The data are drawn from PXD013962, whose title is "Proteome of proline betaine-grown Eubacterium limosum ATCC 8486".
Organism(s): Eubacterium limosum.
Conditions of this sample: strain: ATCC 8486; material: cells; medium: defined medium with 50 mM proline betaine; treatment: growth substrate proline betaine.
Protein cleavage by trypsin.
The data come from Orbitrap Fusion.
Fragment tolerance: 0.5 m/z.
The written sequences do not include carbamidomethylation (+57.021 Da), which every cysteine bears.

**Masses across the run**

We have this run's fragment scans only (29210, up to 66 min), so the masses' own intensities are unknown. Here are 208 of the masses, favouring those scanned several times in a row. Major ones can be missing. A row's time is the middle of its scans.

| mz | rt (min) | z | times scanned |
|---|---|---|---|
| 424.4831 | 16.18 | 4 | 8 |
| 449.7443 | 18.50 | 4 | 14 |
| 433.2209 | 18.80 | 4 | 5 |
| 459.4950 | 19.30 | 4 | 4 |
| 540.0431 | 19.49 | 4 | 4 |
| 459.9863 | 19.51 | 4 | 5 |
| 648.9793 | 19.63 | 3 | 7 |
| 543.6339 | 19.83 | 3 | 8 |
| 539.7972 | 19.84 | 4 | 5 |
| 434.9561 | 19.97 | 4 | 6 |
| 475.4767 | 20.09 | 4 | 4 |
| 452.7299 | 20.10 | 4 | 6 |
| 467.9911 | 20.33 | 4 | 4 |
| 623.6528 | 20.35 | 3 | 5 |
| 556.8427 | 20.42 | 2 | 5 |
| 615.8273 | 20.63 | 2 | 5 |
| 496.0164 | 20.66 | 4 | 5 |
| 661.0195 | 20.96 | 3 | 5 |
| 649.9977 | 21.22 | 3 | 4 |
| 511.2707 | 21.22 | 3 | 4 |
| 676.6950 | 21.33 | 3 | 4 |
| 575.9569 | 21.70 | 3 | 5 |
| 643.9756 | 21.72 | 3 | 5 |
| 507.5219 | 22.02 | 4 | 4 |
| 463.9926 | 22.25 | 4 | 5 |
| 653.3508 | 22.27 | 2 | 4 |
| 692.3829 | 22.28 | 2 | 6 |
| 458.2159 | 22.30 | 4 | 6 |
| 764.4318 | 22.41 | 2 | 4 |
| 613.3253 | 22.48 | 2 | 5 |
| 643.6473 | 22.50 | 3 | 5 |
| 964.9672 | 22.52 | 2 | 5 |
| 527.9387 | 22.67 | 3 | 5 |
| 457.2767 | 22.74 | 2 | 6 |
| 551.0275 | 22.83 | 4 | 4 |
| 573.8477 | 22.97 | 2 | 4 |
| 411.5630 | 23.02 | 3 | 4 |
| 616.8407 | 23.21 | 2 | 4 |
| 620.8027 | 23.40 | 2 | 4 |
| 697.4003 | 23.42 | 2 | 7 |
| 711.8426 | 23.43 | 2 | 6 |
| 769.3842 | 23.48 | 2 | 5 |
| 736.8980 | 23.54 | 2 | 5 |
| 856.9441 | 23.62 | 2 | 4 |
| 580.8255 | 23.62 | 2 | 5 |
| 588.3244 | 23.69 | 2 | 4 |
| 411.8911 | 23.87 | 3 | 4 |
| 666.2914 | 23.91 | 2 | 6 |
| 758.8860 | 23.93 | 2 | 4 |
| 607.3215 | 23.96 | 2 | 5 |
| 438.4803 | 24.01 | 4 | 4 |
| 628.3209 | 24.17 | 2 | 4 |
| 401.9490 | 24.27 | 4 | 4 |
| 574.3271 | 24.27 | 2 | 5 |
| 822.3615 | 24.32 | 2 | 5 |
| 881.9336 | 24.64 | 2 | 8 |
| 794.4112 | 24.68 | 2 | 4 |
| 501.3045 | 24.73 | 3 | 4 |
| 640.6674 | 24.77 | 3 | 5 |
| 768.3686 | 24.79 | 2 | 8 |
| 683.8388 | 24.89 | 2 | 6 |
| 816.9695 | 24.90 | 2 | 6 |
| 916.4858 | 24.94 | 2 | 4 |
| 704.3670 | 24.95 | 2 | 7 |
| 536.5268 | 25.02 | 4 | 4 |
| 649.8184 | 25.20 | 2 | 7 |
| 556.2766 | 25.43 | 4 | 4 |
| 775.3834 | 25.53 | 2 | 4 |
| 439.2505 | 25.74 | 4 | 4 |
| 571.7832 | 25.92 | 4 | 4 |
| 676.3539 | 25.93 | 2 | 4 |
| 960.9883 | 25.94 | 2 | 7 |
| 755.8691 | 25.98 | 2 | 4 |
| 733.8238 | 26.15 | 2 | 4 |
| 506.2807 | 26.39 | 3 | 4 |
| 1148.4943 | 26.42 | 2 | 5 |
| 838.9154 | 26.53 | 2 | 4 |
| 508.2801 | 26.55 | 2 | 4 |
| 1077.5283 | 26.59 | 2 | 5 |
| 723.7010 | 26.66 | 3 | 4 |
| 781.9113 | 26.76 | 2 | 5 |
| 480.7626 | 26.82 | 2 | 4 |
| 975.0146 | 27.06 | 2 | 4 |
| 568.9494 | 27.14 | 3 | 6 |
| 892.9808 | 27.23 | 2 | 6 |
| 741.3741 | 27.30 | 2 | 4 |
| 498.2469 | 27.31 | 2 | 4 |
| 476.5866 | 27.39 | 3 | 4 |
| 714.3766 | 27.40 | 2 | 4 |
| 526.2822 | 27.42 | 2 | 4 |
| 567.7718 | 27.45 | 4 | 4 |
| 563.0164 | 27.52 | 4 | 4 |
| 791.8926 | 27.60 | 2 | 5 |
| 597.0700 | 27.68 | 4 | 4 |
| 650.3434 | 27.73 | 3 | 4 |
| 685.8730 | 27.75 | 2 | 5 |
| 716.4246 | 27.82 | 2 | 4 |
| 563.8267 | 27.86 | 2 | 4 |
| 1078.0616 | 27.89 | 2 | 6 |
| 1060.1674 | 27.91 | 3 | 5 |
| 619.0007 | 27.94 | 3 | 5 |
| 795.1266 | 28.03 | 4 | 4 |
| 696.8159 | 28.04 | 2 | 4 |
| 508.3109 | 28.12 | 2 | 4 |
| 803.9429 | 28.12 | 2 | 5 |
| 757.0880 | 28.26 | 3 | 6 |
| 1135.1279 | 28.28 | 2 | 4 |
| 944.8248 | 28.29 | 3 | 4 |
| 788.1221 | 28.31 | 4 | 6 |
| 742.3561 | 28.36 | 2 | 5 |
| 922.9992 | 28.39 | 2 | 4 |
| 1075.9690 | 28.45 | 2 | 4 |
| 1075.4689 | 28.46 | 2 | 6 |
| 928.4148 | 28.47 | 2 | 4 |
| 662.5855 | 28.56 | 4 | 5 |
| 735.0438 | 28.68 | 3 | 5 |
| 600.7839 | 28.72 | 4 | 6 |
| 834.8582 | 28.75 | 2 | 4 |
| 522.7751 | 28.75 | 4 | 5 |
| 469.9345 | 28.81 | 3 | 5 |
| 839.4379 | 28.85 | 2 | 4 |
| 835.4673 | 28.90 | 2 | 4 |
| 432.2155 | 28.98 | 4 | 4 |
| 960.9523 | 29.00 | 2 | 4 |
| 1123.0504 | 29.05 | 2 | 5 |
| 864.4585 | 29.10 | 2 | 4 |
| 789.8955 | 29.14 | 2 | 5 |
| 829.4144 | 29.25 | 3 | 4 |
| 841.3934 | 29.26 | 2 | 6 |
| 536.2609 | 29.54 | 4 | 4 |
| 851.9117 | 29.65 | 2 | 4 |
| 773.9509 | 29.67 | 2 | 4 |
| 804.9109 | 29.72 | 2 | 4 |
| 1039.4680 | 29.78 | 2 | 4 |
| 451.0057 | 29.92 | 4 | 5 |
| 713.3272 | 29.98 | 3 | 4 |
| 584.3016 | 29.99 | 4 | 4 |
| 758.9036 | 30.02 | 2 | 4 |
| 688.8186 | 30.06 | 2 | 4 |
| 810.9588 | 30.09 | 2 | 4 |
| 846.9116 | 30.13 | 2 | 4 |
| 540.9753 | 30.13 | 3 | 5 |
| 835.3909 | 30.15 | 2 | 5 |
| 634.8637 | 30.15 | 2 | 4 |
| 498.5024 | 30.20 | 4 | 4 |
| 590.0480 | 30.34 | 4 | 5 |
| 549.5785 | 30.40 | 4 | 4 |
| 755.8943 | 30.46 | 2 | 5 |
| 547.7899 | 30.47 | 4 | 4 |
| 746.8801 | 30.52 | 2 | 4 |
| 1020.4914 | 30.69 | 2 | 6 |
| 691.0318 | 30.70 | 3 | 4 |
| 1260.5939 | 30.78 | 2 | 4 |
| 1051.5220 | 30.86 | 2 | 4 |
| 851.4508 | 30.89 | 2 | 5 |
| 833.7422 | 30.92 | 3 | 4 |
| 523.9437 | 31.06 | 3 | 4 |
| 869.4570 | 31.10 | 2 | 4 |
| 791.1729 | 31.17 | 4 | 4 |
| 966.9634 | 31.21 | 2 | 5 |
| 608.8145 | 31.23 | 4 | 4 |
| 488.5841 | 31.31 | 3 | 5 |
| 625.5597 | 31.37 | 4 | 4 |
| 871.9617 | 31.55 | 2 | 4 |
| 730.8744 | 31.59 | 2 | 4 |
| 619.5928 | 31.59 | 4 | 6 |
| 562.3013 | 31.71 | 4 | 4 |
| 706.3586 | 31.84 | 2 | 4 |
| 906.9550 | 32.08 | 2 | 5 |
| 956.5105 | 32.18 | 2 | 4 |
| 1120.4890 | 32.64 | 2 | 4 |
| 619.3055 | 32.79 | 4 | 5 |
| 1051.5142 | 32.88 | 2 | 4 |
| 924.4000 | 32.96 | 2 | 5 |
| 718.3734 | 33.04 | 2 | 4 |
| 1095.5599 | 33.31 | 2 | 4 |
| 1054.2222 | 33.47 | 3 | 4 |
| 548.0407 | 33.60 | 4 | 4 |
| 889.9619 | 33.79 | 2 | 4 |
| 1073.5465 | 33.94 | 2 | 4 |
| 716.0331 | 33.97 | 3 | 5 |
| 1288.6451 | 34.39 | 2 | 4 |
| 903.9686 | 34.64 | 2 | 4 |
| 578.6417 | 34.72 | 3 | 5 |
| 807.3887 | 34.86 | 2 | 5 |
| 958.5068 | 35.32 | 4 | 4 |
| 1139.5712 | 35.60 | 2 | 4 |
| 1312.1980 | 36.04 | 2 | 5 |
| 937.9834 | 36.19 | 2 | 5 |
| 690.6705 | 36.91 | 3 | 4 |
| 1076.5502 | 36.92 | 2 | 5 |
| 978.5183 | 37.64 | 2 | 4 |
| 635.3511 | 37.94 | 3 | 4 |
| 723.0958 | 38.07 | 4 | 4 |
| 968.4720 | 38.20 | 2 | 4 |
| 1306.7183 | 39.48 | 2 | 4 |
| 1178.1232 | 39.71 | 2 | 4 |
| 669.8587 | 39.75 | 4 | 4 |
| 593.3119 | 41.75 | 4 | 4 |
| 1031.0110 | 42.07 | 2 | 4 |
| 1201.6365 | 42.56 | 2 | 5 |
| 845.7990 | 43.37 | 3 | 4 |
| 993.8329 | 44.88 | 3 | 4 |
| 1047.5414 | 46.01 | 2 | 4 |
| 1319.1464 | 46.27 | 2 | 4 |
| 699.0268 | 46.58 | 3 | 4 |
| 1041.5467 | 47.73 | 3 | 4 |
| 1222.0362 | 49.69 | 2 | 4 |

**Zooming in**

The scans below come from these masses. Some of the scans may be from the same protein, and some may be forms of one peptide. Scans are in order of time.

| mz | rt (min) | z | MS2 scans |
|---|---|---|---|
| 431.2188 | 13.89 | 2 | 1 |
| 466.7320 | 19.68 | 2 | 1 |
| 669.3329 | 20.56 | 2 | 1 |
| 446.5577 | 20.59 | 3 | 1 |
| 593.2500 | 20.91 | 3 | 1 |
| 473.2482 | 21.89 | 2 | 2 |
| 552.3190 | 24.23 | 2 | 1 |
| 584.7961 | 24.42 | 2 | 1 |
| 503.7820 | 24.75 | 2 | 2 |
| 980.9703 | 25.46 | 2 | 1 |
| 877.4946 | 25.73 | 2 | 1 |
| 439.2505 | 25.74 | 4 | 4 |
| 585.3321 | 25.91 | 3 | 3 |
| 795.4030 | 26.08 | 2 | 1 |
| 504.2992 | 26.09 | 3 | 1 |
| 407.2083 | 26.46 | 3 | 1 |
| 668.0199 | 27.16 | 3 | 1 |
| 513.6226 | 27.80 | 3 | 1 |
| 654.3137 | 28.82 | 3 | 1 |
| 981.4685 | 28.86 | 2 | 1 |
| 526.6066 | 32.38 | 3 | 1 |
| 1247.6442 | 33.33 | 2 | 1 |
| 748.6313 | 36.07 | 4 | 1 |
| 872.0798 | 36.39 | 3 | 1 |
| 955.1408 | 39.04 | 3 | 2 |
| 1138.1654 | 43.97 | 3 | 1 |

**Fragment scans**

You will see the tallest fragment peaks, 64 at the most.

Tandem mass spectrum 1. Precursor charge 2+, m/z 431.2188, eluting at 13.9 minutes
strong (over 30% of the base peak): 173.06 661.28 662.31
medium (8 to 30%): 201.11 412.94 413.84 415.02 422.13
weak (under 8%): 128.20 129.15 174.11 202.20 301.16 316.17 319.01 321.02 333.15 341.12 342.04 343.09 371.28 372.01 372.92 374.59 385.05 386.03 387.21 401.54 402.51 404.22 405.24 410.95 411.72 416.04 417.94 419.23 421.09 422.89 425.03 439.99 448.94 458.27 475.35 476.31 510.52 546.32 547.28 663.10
Peak labels:
* 319.01 = y3
* 661.28 = y7
* 201.11 = b2
* 343.09 = b4
* 301.16 = y3-H2O
* 173.06 = a2
* 422.13 = precursor-H2O++
* 662.31 = y7 13C
Best match: Q(+0.98)AAAAETAK
How sure: 0.35
Close rivals: none

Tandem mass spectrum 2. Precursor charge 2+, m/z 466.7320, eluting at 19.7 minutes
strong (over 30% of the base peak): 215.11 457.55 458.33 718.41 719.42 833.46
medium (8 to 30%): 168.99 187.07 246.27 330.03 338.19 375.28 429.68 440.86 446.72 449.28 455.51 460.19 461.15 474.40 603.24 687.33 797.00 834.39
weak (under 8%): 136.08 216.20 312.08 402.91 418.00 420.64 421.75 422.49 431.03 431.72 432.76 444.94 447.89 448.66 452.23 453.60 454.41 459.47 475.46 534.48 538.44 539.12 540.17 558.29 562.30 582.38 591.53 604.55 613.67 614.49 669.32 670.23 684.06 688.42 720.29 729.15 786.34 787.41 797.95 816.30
Peak labels:
* 246.27 = y2
* 375.28 = y3
* 474.40 = y4
* 603.24 = y5
* 718.41 = y6
* 833.46 = y7
* 215.11 = b2
* 330.03 = b3
* 558.29 = b5
* 687.33 = b6
* 786.34 = b7
* 312.08 = b3-H2O
* 669.32 = b6-H2O
* 187.07 = a2
* 457.55 = precursor-H2O++
* 475.46 = y4 13C
* 688.42 = b6 13C
* 719.42 = y6 13C
* 834.39 = y7 13C
Best match: VDDEVEVK
How sure: 0.99
Close rivals: none

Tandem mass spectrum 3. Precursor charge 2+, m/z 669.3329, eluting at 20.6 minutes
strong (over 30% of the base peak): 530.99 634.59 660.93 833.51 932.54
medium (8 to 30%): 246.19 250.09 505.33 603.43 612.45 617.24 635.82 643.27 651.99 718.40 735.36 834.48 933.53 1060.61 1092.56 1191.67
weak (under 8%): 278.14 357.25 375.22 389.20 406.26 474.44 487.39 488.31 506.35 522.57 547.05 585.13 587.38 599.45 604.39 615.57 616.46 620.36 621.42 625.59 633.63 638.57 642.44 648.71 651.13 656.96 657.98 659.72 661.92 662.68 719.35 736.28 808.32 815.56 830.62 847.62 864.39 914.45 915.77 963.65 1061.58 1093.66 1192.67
Compared with scan 2, this peptide measures about 405.20 Da heavier. The peaks in common include that scan's y2, y3, y4, y5, y6 and y7. Moved by the same mass: scan 2's b2 to 620.36 (b5 here), b3 to 735.36 (b6 here), b5 to 963.65 (b8 here), b6 to 1092.56 (b9 here), b7 to 1191.67 (b10 here).
Peak labels:
* 246.19 = y2
* 375.22 = y3
* 474.44 = y4
* 603.43 = y5
* 718.40 = y6
* 833.51 = y7
* 932.54 = y8
* 1060.61 = y9
* 530.99 = y9++
* 612.45 = y10++
* 278.14 = b2
* 406.26 = b3
* 505.33 = b4
* 620.36 = b5
* 735.36 = b6
* 864.39 = b7
* 963.65 = b8
* 1092.56 = b9
* 1191.67 = b10
* 357.25 = y3-H2O
* 914.45 = y8-H2O
* 389.20 = b3-NH3
* 487.39 = b4-H2O
* 488.31 = b4-NH3
* 250.09 = a2
* 506.35 = b4 13C
* 604.39 = y5 13C
* 719.35 = y6 13C
* 736.28 = b6 13C
* 834.48 = y7 13C
* 933.53 = y8 13C
* 1061.58 = y9 13C
* 1093.66 = b9 13C
* 1192.67 = b10 13C
Best match: NYKVDDEVEVK
How sure: 0.99
Close rivals: none

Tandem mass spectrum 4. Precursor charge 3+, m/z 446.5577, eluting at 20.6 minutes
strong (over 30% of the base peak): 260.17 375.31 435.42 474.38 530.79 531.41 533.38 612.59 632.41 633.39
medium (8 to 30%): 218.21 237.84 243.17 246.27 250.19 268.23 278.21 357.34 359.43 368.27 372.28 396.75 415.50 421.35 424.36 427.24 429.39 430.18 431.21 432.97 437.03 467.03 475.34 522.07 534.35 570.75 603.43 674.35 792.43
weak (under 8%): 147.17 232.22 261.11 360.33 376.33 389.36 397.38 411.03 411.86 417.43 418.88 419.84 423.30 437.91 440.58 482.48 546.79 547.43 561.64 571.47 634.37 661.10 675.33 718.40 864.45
The same neutral mass as scan 3, at another charge and at about the same time. The peaks in common include scan 3's b7, y2, y3, y4, y5, y6, y9++ and y10++.
Peak labels:
* 147.17 = y1
* 246.27 = y2
* 375.31 = y3
* 474.38 = y4
* 237.84 = y4++
* 603.43 = y5
* 718.40 = y6
* 417.43 = y7++
* 467.03 = y8++
* 530.79 = y9++
* 612.59 = y10++
* 278.21 = b2
* 368.27 = b6++
* 864.45 = b7
* 432.97 = b7++
* 482.48 = b8++
* 546.79 = b9++
* 357.34 = y3-H2O
* 522.07 = y9-H2O++
* 260.17 = b2-H2O
* 250.19 = a2
* 376.33 = y3 13C
* 475.34 = y4 13C
Best match: NYKVDDEVEVK
How sure: 0.99
Close rivals: none

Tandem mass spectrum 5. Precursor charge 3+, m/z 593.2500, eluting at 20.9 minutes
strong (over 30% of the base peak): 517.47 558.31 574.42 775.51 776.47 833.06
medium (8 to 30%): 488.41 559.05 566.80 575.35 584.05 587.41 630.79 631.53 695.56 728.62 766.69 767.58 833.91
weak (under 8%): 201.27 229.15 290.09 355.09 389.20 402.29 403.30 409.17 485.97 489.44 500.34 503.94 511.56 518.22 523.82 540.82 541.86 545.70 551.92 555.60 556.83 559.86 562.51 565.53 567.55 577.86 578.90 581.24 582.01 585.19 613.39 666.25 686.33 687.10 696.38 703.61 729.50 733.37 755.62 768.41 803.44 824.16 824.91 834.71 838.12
Peak labels:
* 666.25 = y6
* 574.42 = y11++
* 630.79 = y12++
* 695.56 = y13++
* 775.51 = y14++
* 517.47 = y14+++
* 833.06 = y15++
* 229.15 = b2
* 518.22 = b4
* 488.41 = y9++ or b9++
* 587.41 = precursor-H2O+++
Best match: LDCELGDGDHGTTMEK
How sure: 0.99
Close rivals: none

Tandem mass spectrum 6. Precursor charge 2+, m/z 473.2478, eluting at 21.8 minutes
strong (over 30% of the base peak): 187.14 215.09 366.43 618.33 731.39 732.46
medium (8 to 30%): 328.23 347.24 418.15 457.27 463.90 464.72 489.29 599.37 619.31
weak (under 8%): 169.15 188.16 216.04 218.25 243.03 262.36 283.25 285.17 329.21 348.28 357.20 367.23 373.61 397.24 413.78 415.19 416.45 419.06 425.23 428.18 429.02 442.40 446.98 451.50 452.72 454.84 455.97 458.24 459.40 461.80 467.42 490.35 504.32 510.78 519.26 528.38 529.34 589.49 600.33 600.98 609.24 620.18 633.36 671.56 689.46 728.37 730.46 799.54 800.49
Peak labels:
* 218.25 = y2
* 347.24 = y3
* 418.15 = y4
* 489.29 = y5
* 618.33 = y6
* 731.39 = y7
* 366.43 = y7++
* 215.09 = b2
* 328.23 = b3
* 457.27 = b4
* 528.38 = b5
* 599.37 = b6
* 728.37 = b7
* 799.54 = b8
* 187.14 = a2
* 490.35 = y5 13C
* 529.34 = b5 13C
* 619.31 = y6 13C
* 732.46 = y7 13C
* 800.49 = b8 13C
Best match: DVIEAAEAK
How sure: 0.99
Close rivals: none

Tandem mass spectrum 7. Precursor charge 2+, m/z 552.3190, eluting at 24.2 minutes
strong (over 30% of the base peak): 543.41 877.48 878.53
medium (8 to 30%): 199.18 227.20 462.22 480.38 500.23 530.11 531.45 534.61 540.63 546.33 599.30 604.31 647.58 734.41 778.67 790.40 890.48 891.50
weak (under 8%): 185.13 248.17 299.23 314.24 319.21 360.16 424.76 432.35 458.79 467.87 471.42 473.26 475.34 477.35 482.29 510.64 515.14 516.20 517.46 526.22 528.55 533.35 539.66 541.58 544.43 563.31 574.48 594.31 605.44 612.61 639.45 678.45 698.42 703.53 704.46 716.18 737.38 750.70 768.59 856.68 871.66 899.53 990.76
Peak labels:
* 248.17 = y2
* 475.34 = y4
* 604.31 = y5
* 790.40 = y7
* 877.48 = y8
* 227.20 = b2
* 314.24 = b3
* 500.23 = b5
* 482.29 = b5-H2O
* 199.18 = a2
* 543.41 = precursor-H2O++
* 605.44 = y5 13C
* 878.53 = y8 13C
Best match: IISSVENLTK
How sure: 0.99
Close rivals: none

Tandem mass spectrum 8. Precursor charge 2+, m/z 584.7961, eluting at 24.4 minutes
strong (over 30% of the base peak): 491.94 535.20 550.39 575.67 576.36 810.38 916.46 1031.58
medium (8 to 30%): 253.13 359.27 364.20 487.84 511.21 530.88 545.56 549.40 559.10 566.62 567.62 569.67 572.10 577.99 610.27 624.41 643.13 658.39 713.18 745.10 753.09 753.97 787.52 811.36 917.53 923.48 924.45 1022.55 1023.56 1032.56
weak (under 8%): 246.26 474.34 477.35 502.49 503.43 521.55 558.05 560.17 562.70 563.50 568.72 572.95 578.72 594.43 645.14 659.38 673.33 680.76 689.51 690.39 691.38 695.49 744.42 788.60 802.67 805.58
Peak labels:
* 246.26 = y2
* 359.27 = y3
* 474.34 = y4
* 658.39 = y6
* 787.52 = y7
* 916.46 = y8
* 1031.58 = y9
* 253.13 = b2
* 511.21 = b4
* 624.41 = b5
* 695.49 = b6
* 810.38 = b7
* 923.48 = b8
* 1022.55 = b9
* 364.20 = b3-H2O
* 575.67 = precursor-H2O++
* 788.60 = y7 13C
* 811.36 = b7 13C
* 917.53 = y8 13C
* 924.45 = b8 13C
* 1023.56 = b9 13C
* 1032.56 = y9 13C
Best match: HDEELADLVK
How sure: 0.99
Close rivals: none

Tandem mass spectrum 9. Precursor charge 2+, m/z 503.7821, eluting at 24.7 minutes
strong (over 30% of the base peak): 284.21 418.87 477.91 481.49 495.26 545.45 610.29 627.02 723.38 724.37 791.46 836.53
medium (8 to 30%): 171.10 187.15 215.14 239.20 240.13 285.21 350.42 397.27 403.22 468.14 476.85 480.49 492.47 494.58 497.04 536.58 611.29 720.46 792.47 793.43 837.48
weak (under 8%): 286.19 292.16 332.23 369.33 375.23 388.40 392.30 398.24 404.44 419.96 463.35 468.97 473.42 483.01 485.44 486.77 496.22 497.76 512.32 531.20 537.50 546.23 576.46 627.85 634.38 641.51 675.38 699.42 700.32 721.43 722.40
Peak labels:
* 332.23 = y3
* 495.26 = y4
* 610.29 = y5
* 723.38 = y6
* 836.53 = y7
* 418.87 = y7++
* 171.10 = b2
* 284.21 = b3
* 397.27 = b4
* 512.32 = b5
* 675.38 = b6
* 369.33 = a4
* 398.24 = b4 13C
* 496.22 = y4 13C
* 611.29 = y5 13C
* 724.37 = y6 13C
* 837.48 = y7 13C
Best match: GIIIDYNAK
How sure: 0.99
Close rivals: none

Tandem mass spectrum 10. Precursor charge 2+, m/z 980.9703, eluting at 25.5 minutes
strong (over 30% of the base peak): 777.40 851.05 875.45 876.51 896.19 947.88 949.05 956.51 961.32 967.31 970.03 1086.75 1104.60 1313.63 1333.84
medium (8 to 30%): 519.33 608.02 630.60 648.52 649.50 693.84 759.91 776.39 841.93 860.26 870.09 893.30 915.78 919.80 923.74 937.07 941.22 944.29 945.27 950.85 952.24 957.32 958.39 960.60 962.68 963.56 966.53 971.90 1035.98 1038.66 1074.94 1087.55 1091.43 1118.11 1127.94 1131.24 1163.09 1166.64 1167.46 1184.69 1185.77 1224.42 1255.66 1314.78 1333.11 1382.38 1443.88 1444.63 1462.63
Peak labels:
* 519.33 = y5
* 648.52 = y6
* 777.40 = y7
* 876.51 = y8
* 1104.60 = y10
* 1333.84 = y12
* 1184.69 = b10
* 1313.63 = b11
* 1166.64 = b10-H2O
* 971.90 = precursor-H2O++
* 1185.77 = b10 13C
* 1314.78 = b11 13C
Best match: LEQEQTQEVVQ(+0.98)ETEAAK
How sure: 0.85
Close rivals: none

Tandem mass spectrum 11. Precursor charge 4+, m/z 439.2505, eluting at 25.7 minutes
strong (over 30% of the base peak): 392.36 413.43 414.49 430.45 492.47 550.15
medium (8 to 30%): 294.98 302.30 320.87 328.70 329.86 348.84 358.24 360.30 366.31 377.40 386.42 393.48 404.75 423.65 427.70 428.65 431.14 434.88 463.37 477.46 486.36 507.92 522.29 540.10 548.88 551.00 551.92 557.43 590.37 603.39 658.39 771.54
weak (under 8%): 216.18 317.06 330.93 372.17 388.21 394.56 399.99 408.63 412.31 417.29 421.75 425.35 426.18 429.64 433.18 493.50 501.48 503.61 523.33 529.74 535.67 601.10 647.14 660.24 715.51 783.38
Peak labels:
* 425.35 = y3
* 522.29 = y4
* 348.84 = y6++
* 783.38 = y7
* 392.36 = y7++
* 492.47 = y9++
* 328.70 = y9+++
* 548.88 = y10++
* 216.18 = b2
* 557.43 = b5
* 658.39 = b6
* 771.54 = b7
* 386.42 = b7++
* 486.36 = b9++
* 426.18 = b4-H2O
* 477.46 = b9-H2O++
* 434.88 = precursor-H2O++++
Best match: SKLDLTLTVSSSPHIR
How sure: 0.99
Close rivals: none

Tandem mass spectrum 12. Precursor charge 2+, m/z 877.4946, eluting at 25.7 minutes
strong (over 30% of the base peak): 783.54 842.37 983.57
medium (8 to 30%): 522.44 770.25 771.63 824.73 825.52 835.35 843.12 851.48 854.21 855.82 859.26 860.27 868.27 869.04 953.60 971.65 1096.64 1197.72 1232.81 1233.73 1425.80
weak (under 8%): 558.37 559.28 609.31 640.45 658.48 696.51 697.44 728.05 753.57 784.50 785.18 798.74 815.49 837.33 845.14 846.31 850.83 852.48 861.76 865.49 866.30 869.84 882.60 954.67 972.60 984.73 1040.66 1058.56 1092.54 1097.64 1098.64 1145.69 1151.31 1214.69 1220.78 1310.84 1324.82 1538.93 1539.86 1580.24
Same neutral mass as scan 11, in a different charge state and at about the same time. The peaks in common include scan 11's b6, b7, y4 and y7.
Peak labels:
* 522.44 = y4
* 609.31 = y5
* 696.51 = y6
* 783.54 = y7
* 882.60 = y8
* 983.57 = y9
* 1096.64 = y10
* 1197.72 = y11
* 1310.84 = y12
* 1425.80 = y13
* 1538.93 = y14
* 770.25 = y14++
* 658.48 = b6
* 771.63 = b7
* 971.65 = b9
* 1058.56 = b10
* 1145.69 = b11
* 1232.81 = b12
* 865.49 = y8-NH3
* 640.45 = b6-H2O
* 753.57 = b7-H2O
* 953.60 = b9-H2O
* 1040.66 = b10-H2O
* 1214.69 = b12-H2O
* 784.50 = y7 13C
* 972.60 = b9 13C
* 984.73 = y9 13C
* 1097.64 = y10 13C
* 1233.73 = b12 13C
* 1539.86 = y14 13C
Best match: SKLDLTLTVSSSPHIR
How sure: 0.99
Close rivals: none

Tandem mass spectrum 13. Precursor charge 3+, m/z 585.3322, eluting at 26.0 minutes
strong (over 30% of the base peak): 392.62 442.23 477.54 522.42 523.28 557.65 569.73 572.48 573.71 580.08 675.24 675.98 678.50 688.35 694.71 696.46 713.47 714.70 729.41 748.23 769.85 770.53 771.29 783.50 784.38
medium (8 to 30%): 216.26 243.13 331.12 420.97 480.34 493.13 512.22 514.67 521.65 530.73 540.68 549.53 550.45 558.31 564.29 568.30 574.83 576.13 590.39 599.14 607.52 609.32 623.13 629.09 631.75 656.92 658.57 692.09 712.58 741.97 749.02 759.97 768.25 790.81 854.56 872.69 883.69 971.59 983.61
The same neutral mass as scan 12, in a different charge state and at about the same time. The peaks in common include scan 12's b6, b9, y4, y5, y6, y7, y9 and y14++.
Peak labels:
* 522.42 = y4
* 609.32 = y5
* 696.46 = y6
* 783.50 = y7
* 442.23 = y8++
* 983.61 = y9
* 713.47 = y13++
* 769.85 = y14++
* 216.26 = b2
* 658.57 = b6
* 872.69 = b8
* 971.59 = b9
* 573.71 = b11++
* 790.81 = b15++
* 854.56 = b8-H2O
* 523.28 = y4 13C
* 784.38 = y7 13C
Best match: SKLDLTLTVSSSPHIR
How sure: 0.99
Close rivals: none

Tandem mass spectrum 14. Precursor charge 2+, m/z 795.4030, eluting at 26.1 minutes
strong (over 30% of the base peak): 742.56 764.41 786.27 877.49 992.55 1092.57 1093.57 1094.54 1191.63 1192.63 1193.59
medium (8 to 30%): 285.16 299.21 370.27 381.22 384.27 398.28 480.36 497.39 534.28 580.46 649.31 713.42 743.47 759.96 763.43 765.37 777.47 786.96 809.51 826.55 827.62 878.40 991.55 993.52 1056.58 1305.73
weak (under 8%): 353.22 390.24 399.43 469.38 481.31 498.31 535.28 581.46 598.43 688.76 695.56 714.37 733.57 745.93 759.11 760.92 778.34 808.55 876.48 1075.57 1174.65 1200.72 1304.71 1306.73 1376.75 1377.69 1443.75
Peak labels:
* 390.24 = y4
* 534.28 = y6
* 649.31 = y7
* 764.41 = y8
* 877.49 = y9
* 992.55 = y10
* 1093.57 = y11
* 1192.63 = y12
* 1305.73 = y13
* 1376.75 = y14
* 745.93 = y15++
* 285.16 = b3
* 398.28 = b4
* 497.39 = b5
* 598.43 = b6
* 713.42 = b7
* 826.55 = b8
* 1056.58 = b10
* 1200.72 = b12
* 1443.75 = b15
* 1075.57 = y11-H2O
* 1174.65 = y12-H2O
* 381.22 = b4-NH3
* 480.36 = b5-NH3
* 580.46 = b6-H2O
* 695.56 = b7-H2O
* 808.55 = b8-H2O
* 809.51 = b8-NH3
* 370.27 = a4
* 469.38 = a5
* 786.27 = precursor-H2O++
* 399.43 = b4 13C
* 498.31 = b5 13C
* 535.28 = y6 13C
* 714.37 = b7 13C
* 765.37 = y8 13C
* 827.62 = b8 13C
* 878.40 = y9 13C
* 993.52 = y10 13C
* 1094.54 = y11 13C
* 1193.59 = y12 13C
* 1306.73 = y13 13C
* 1377.69 = y14 13C
Best match: VNAIVTDLN(+0.98)DGSGSVK
How sure: 0.99
Close rivals: none

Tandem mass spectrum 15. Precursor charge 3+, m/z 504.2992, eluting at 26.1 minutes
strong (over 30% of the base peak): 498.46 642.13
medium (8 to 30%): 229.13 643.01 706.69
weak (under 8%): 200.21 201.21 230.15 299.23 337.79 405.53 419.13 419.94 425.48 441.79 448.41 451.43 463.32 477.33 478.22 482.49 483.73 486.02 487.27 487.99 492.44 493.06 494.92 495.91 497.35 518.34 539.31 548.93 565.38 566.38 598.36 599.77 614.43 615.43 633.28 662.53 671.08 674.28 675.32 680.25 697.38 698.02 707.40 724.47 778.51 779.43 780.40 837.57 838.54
Peak labels:
* 548.93 = y11++
* 598.36 = y12++
* 642.13 = y13++
* 706.69 = y14++
* 229.13 = b2
* 837.57 = y8-H2O
* 201.21 = a2
* 838.54 = y8-H2O 13C
Best match: VESVAAVLKPGDVVK
How sure: 0.99
Close rivals: none

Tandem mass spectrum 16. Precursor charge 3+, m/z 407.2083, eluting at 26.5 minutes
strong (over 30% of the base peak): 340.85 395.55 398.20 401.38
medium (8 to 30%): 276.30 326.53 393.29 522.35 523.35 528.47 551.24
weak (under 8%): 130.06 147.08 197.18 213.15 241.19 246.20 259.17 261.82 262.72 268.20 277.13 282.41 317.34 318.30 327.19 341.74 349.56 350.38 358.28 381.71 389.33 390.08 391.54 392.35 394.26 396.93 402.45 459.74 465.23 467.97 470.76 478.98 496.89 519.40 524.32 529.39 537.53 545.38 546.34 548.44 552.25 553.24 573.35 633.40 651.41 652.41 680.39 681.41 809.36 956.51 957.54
Peak labels:
* 147.08 = y1
* 246.20 = y2
* 393.29 = y3
* 522.35 = y4
* 261.82 = y4++
* 651.41 = y5
* 326.53 = y5++
* 467.97 = y7++
* 130.06 = y1-NH3
* 317.34 = y5-H2O++
* 268.20 = b2-H2O
* 551.24 = b4-H2O
* 276.30 = b4-H2O++
* 680.39 = b5-H2O
* 340.85 = b5-H2O++
* 528.47 = b8-H2O++
* 401.38 = precursor-H2O+++
* 523.35 = y4 13C
* 652.41 = y5 13C
Best match: ERPWEEFVK
How sure: 0.99
Close rivals: none

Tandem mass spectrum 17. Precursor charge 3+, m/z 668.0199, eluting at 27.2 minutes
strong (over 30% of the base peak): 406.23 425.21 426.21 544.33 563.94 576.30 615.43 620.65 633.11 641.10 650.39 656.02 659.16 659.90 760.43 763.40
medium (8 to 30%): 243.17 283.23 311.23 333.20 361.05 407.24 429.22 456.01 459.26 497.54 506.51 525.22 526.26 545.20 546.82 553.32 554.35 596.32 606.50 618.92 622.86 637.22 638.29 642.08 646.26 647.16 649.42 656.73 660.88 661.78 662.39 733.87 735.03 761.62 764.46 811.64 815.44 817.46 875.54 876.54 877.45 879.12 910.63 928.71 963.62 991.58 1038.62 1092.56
Peak labels:
* 333.20 = y3
* 649.42 = y7
* 763.40 = y8
* 876.54 = y9
* 991.58 = y10
* 1092.56 = y11
* 546.82 = y11++
* 596.32 = y12++
* 811.64 = b8
* 406.23 = b8++
* 910.63 = b9
* 456.01 = b9++
* 506.51 = b10++
* 563.94 = b11++
* 620.65 = b12++
* 735.03 = b14++
* 879.12 = b18++
* 928.71 = b19++
* 459.26 = y5-H2O
* 662.39 = precursor-H2O+++
* 764.46 = y8 13C
Best match: LGDKVNAIVTDLNDGSGSVK
How sure: 0.99
Close rivals: none

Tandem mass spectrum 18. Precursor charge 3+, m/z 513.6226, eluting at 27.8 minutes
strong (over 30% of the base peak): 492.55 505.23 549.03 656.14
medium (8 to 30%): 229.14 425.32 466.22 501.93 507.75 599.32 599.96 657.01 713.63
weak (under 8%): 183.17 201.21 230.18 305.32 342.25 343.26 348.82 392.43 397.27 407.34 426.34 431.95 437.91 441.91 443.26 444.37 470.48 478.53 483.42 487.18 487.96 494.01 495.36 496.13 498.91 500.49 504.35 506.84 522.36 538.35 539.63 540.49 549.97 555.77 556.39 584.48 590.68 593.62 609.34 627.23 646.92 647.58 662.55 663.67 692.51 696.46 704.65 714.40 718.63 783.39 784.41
Relative to scan 11, this peptide measures about 215.13 Da lighter. Recurring here: that scan's y3, y4, y7, y7++, y9++ and y10++. Moved by the same mass: scan 11's b5 to 342.25 (b3 here), b6 to 443.26 (b4 here), b7 to 556.39 (b5 here).
Peak labels:
* 425.32 = y3
* 522.36 = y4
* 696.46 = y6
* 783.39 = y7
* 392.43 = y7++
* 441.91 = y8++
* 492.55 = y9++
* 549.03 = y10++
* 599.32 = y11++
* 656.14 = y12++
* 713.63 = y13++
* 229.14 = b2
* 342.25 = b3
* 443.26 = b4
* 556.39 = b5
* 466.22 = b9++
* 538.35 = b5-H2O
* 201.21 = a2
* 507.75 = precursor-H2O+++
* 426.34 = y3 13C
* 444.37 = b4 13C
* 784.41 = y7 13C
Best match: LDLTLTVSSSPHIR
How sure: 0.99
Close rivals: none

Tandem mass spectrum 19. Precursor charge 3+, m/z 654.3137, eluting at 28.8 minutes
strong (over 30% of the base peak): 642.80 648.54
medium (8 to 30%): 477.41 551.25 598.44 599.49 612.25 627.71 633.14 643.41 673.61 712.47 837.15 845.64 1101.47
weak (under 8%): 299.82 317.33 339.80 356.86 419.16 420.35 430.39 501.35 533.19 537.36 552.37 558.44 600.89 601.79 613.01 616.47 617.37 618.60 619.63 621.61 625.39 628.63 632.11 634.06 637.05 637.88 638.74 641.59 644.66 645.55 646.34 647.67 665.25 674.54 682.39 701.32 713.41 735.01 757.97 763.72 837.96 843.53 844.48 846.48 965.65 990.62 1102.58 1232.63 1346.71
Peak labels:
* 317.33 = y3
* 430.39 = y4
* 501.35 = y5
* 598.44 = y6
* 712.47 = y7
* 843.53 = y8
* 990.62 = y9
* 621.61 = y11++
* 735.01 = y14++
* 763.72 = y15++
* 837.15 = y16++
* 625.39 = b11++
* 682.39 = b12++
* 419.16 = b3-NH3
* 533.19 = b5-NH3
* 477.41 = b9-H2O++
* 1101.47 = b10-NH3
* 673.61 = b12-H2O++
* 648.54 = precursor-H2O+++
* 599.49 = y6 13C
* 713.41 = y7 13C
* 844.48 = y8 13C
* 1102.58 = b10-NH3 13C
Best match: QCFGGLGHNFMNPALAAR
How sure: 0.99
Close rivals: none

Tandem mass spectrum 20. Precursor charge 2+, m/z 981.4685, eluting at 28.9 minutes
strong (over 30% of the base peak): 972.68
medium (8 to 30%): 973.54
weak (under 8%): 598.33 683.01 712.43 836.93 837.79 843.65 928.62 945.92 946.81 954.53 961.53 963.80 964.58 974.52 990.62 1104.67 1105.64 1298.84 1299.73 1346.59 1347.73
Peak labels:
* 598.33 = y6
* 1104.67 = y10
* 1346.59 = b12-NH3
* 1105.64 = y10 13C
* 1347.73 = b12-NH3 13C
Best match: QCFGGLGHNFMNPALAAR with an M+1 precursor
How sure: 0.90
Close rivals: none

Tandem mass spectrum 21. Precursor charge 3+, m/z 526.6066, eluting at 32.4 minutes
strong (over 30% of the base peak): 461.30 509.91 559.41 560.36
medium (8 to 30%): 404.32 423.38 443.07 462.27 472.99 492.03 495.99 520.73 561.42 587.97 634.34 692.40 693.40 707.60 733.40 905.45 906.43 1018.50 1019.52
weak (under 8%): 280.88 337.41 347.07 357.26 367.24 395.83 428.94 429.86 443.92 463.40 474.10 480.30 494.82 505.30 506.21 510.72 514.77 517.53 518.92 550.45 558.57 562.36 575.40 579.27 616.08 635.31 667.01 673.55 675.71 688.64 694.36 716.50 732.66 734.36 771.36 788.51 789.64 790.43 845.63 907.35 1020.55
Peak labels:
* 404.32 = y4
* 461.30 = y5
* 560.36 = y6
* 673.55 = y7
* 337.41 = y7++
* 788.51 = y8
* 845.63 = y9
* 423.38 = y9++
* 472.99 = y10++
* 505.30 = b4
* 634.34 = b5
* 733.40 = b6
* 790.43 = b7
* 395.83 = b7++
* 905.45 = b8
* 1018.50 = b9
* 509.91 = b9++
* 559.41 = b10++
* 587.97 = b11++
* 667.01 = b13++
* 707.60 = b14-H2O++ or y14-NH3++
* 520.73 = precursor-H2O+++
* 462.27 = y5 13C
* 561.42 = y6 13C
* 635.31 = b5 13C
* 734.36 = b6 13C
* 906.43 = b8 13C
* 1019.52 = b9 13C
Best match: FDELEVGDIVGGTVK
How sure: 0.99
Close rivals: none

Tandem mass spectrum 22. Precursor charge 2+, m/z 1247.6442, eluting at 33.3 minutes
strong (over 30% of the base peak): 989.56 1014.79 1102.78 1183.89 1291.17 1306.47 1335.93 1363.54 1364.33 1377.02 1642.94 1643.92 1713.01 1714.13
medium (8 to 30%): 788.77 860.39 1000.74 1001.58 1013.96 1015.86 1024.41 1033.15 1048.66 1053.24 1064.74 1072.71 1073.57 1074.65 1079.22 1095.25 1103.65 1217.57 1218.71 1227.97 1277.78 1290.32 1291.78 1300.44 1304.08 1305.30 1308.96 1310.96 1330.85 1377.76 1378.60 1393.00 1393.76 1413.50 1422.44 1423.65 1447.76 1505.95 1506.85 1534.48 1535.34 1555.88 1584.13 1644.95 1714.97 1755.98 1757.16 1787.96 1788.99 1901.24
Peak labels:
* 1048.66 = y9
* 1277.78 = y11
* 1393.00 = y12
* 1505.95 = y13
* 1642.94 = y14
* 1755.98 = y15
* 1183.89 = y21++
* 989.56 = b10
* 1102.78 = b11
* 1217.57 = b12
* 1787.96 = b17
* 1901.24 = b18
* 1103.65 = b11 13C
* 1218.71 = b12 13C
* 1506.85 = y13 13C
* 1757.16 = y15 13C
* 1788.99 = b17 13C
Best match: GAPVEGEVIHIDNDEVILNIGYK
How sure: 0.99
Close rivals: none

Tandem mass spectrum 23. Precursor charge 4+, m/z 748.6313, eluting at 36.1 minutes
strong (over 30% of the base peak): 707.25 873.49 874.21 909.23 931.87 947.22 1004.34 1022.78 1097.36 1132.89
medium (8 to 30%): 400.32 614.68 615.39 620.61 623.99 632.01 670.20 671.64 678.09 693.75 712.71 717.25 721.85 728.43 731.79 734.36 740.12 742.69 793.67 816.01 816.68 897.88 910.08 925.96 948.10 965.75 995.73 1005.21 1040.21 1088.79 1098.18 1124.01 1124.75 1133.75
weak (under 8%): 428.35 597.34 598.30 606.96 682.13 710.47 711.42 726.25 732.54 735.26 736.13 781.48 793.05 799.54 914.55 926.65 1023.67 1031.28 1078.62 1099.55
Peak labels:
* 606.96 = y10++
* 671.64 = y11++
* 707.25 = y12++
* 742.69 = y13++
* 816.01 = y14++
* 873.49 = y15++
* 632.01 = y16+++
* 1004.34 = y17++
* 1097.36 = y19++
* 1132.89 = y20++
* 931.87 = y25+++
* 615.39 = b6
* 728.43 = b7
* 799.54 = b8
* 914.55 = b9
* 597.34 = b6-H2O
* 710.47 = b7-H2O
* 711.42 = b7-NH3
* 947.22 = y16++ or b18++
Best match: AQTANEIADANFDFAAEIEESLKPIRK
How sure: 0.99
Close rivals: none

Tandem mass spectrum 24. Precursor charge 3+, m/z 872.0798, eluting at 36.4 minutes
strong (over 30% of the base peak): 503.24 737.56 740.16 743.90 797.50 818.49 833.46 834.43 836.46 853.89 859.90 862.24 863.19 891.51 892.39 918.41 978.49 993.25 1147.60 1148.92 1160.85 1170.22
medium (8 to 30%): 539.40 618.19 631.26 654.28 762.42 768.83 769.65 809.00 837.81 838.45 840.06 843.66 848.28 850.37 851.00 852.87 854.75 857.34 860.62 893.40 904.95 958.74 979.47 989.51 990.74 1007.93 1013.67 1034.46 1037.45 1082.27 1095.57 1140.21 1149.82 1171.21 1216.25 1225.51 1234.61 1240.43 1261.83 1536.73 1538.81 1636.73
Peak labels: none made
Best match: no peptide assigned

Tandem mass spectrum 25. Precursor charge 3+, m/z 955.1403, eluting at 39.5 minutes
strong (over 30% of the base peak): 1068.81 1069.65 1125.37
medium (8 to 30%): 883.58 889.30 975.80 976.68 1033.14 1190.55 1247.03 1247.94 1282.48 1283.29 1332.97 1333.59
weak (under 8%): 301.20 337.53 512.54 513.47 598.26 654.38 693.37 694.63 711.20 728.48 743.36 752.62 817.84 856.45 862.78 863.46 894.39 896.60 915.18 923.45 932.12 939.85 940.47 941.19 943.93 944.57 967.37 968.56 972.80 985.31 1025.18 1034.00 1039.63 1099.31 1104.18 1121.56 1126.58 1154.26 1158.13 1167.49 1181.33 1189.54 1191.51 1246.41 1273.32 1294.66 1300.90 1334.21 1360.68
Compared with scan 23, this peptide measures about 128.10 Da lighter. The peaks in common include that scan's b7. Moved by the same mass, divided by the ion's charge: that scan's y19++ to 1033.14 (y18++ here), y20++ to 1068.81 (y19++ here).
Peak labels:
* 975.80 = y17++
* 1033.14 = y18++
* 1068.81 = y19++
* 1125.37 = y20++
* 1189.54 = y21++
* 1247.03 = y22++
* 1282.48 = y23++
* 1332.97 = y24++
* 301.20 = b3
* 728.48 = b7
* 598.26 = b6-NH3
* 1333.59 = a13
Best match: AQTANEIADANFDFAAEIEESLKPIR
How sure: 0.90
Close rivals: none

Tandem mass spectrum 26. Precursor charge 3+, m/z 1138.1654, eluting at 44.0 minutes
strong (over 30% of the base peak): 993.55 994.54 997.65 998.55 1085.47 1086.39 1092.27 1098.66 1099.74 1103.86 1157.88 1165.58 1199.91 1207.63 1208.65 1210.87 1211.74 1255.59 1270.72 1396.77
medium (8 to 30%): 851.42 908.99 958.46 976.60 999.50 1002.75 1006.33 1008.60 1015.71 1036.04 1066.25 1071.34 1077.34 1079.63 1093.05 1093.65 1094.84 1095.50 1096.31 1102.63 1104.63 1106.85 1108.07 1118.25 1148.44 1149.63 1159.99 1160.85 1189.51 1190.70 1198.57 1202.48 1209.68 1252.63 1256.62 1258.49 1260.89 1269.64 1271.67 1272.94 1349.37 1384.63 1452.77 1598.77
Peak labels:
* 851.42 = y7
* 998.55 = y8
* 1085.47 = y9
* 1198.57 = y10
* 1255.59 = y11
* 1384.63 = y12
* 1103.86 = y20++
* 1159.99 = y21++
* 1210.87 = y22++
* 993.55 = b9
* 1207.63 = b11
* 1079.63 = b20++
* 1108.07 = b21++
* 994.54 = b9 13C
* 999.50 = y8 13C
* 1086.39 = y9 13C
* 1256.62 = y11 13C
Best match: TVYEESANVTLGDAFGNLFEGLSFDDEDDDK
How sure: 0.90
Close rivals: none

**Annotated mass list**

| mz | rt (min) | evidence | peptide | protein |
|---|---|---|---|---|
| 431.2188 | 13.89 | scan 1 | Q(+0.98)AAAAETAK (only a guess) | ispH, if the peptide is right |
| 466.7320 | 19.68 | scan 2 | VDDEVEVK | ispH |
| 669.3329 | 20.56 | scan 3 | NYKVDDEVEVK | ispH |
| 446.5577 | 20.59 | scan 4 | NYKVDDEVEVK | ispH |
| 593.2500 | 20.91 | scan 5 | LDCELGDGDHGTTMEK | DAK2 domain-containing protein (A0AAC9QVB9) |
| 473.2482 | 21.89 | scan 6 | DVIEAAEAK | ispH |
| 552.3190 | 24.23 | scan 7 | IISSVENLTK | DAK2 domain-containing protein (A0AAC9QVB9) |
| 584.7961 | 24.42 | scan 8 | HDEELADLVK | ispH |
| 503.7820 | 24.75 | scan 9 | GIIIDYNAK | ispH |
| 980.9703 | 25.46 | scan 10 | LEQEQTQEVVQ(+0.98)ETEAAK | ispH |
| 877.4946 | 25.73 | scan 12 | SKLDLTLTVSSSPHIR | rnfD |
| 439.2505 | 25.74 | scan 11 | SKLDLTLTVSSSPHIR | rnfD |
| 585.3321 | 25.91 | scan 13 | SKLDLTLTVSSSPHIR | rnfD |
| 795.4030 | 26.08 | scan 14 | VNAIVTDLN(+0.98)DGSGSVK | ispH |
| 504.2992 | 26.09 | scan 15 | VESVAAVLKPGDVVK | ispH |
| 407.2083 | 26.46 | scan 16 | ERPWEEFVK | ispH |
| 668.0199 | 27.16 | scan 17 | LGDKVNAIVTDLNDGSGSVK | ispH |
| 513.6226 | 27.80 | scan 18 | LDLTLTVSSSPHIR | rnfD |
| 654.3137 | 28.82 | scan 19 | QCFGGLGHNFMNPALAAR | rnfD |
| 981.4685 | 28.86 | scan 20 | QCFGGLGHNFMNPALAAR with an M+1 precursor | rnfD |
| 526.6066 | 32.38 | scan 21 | FDELEVGDIVGGTVK | ispH |
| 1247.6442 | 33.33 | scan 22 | GAPVEGEVIHIDNDEVILNIGYK | ispH |
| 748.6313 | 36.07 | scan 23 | AQTANEIADANFDFAAEIEESLKPIRK | ispH |
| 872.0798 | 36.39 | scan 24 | unassigned | - |
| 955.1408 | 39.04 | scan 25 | AQTANEIADANFDFAAEIEESLKPIR | ispH |
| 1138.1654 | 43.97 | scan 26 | TVYEESANVTLGDAFGNLFEGLSFDDEDDDK | ispH |

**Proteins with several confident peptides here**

- Scans 2, 3, 4, 6, 8, 9, 10, 14, 15, 16, 17, 21, 22, 23, 25 and 26: 15 peptides of 4-hydroxy-3-methylbut-2-enyl diphosphate reductase (ispH, A0AAC9W4U9). These scans cover residues 79-87, 280-346, 360-389, 460-468, 499-513, 577-596, 627-641 and 700-730 of its 730 residues. Scan 1 may belong here too.
- Scans 5 and 7: 2 peptides of DAK2 domain-containing protein (B2M23_13010, A0AAC9QVB9). These scans cover residues 19-44 of its 207 residues.
- Scans 11, 12, 13, 18, 19 and 20: 3 peptides of Ion-translocating oxidoreductase complex subunit D (rnfD, A0AAC9QXP9). These scans cover residues 2-17 and 114-131 of its 326 residues.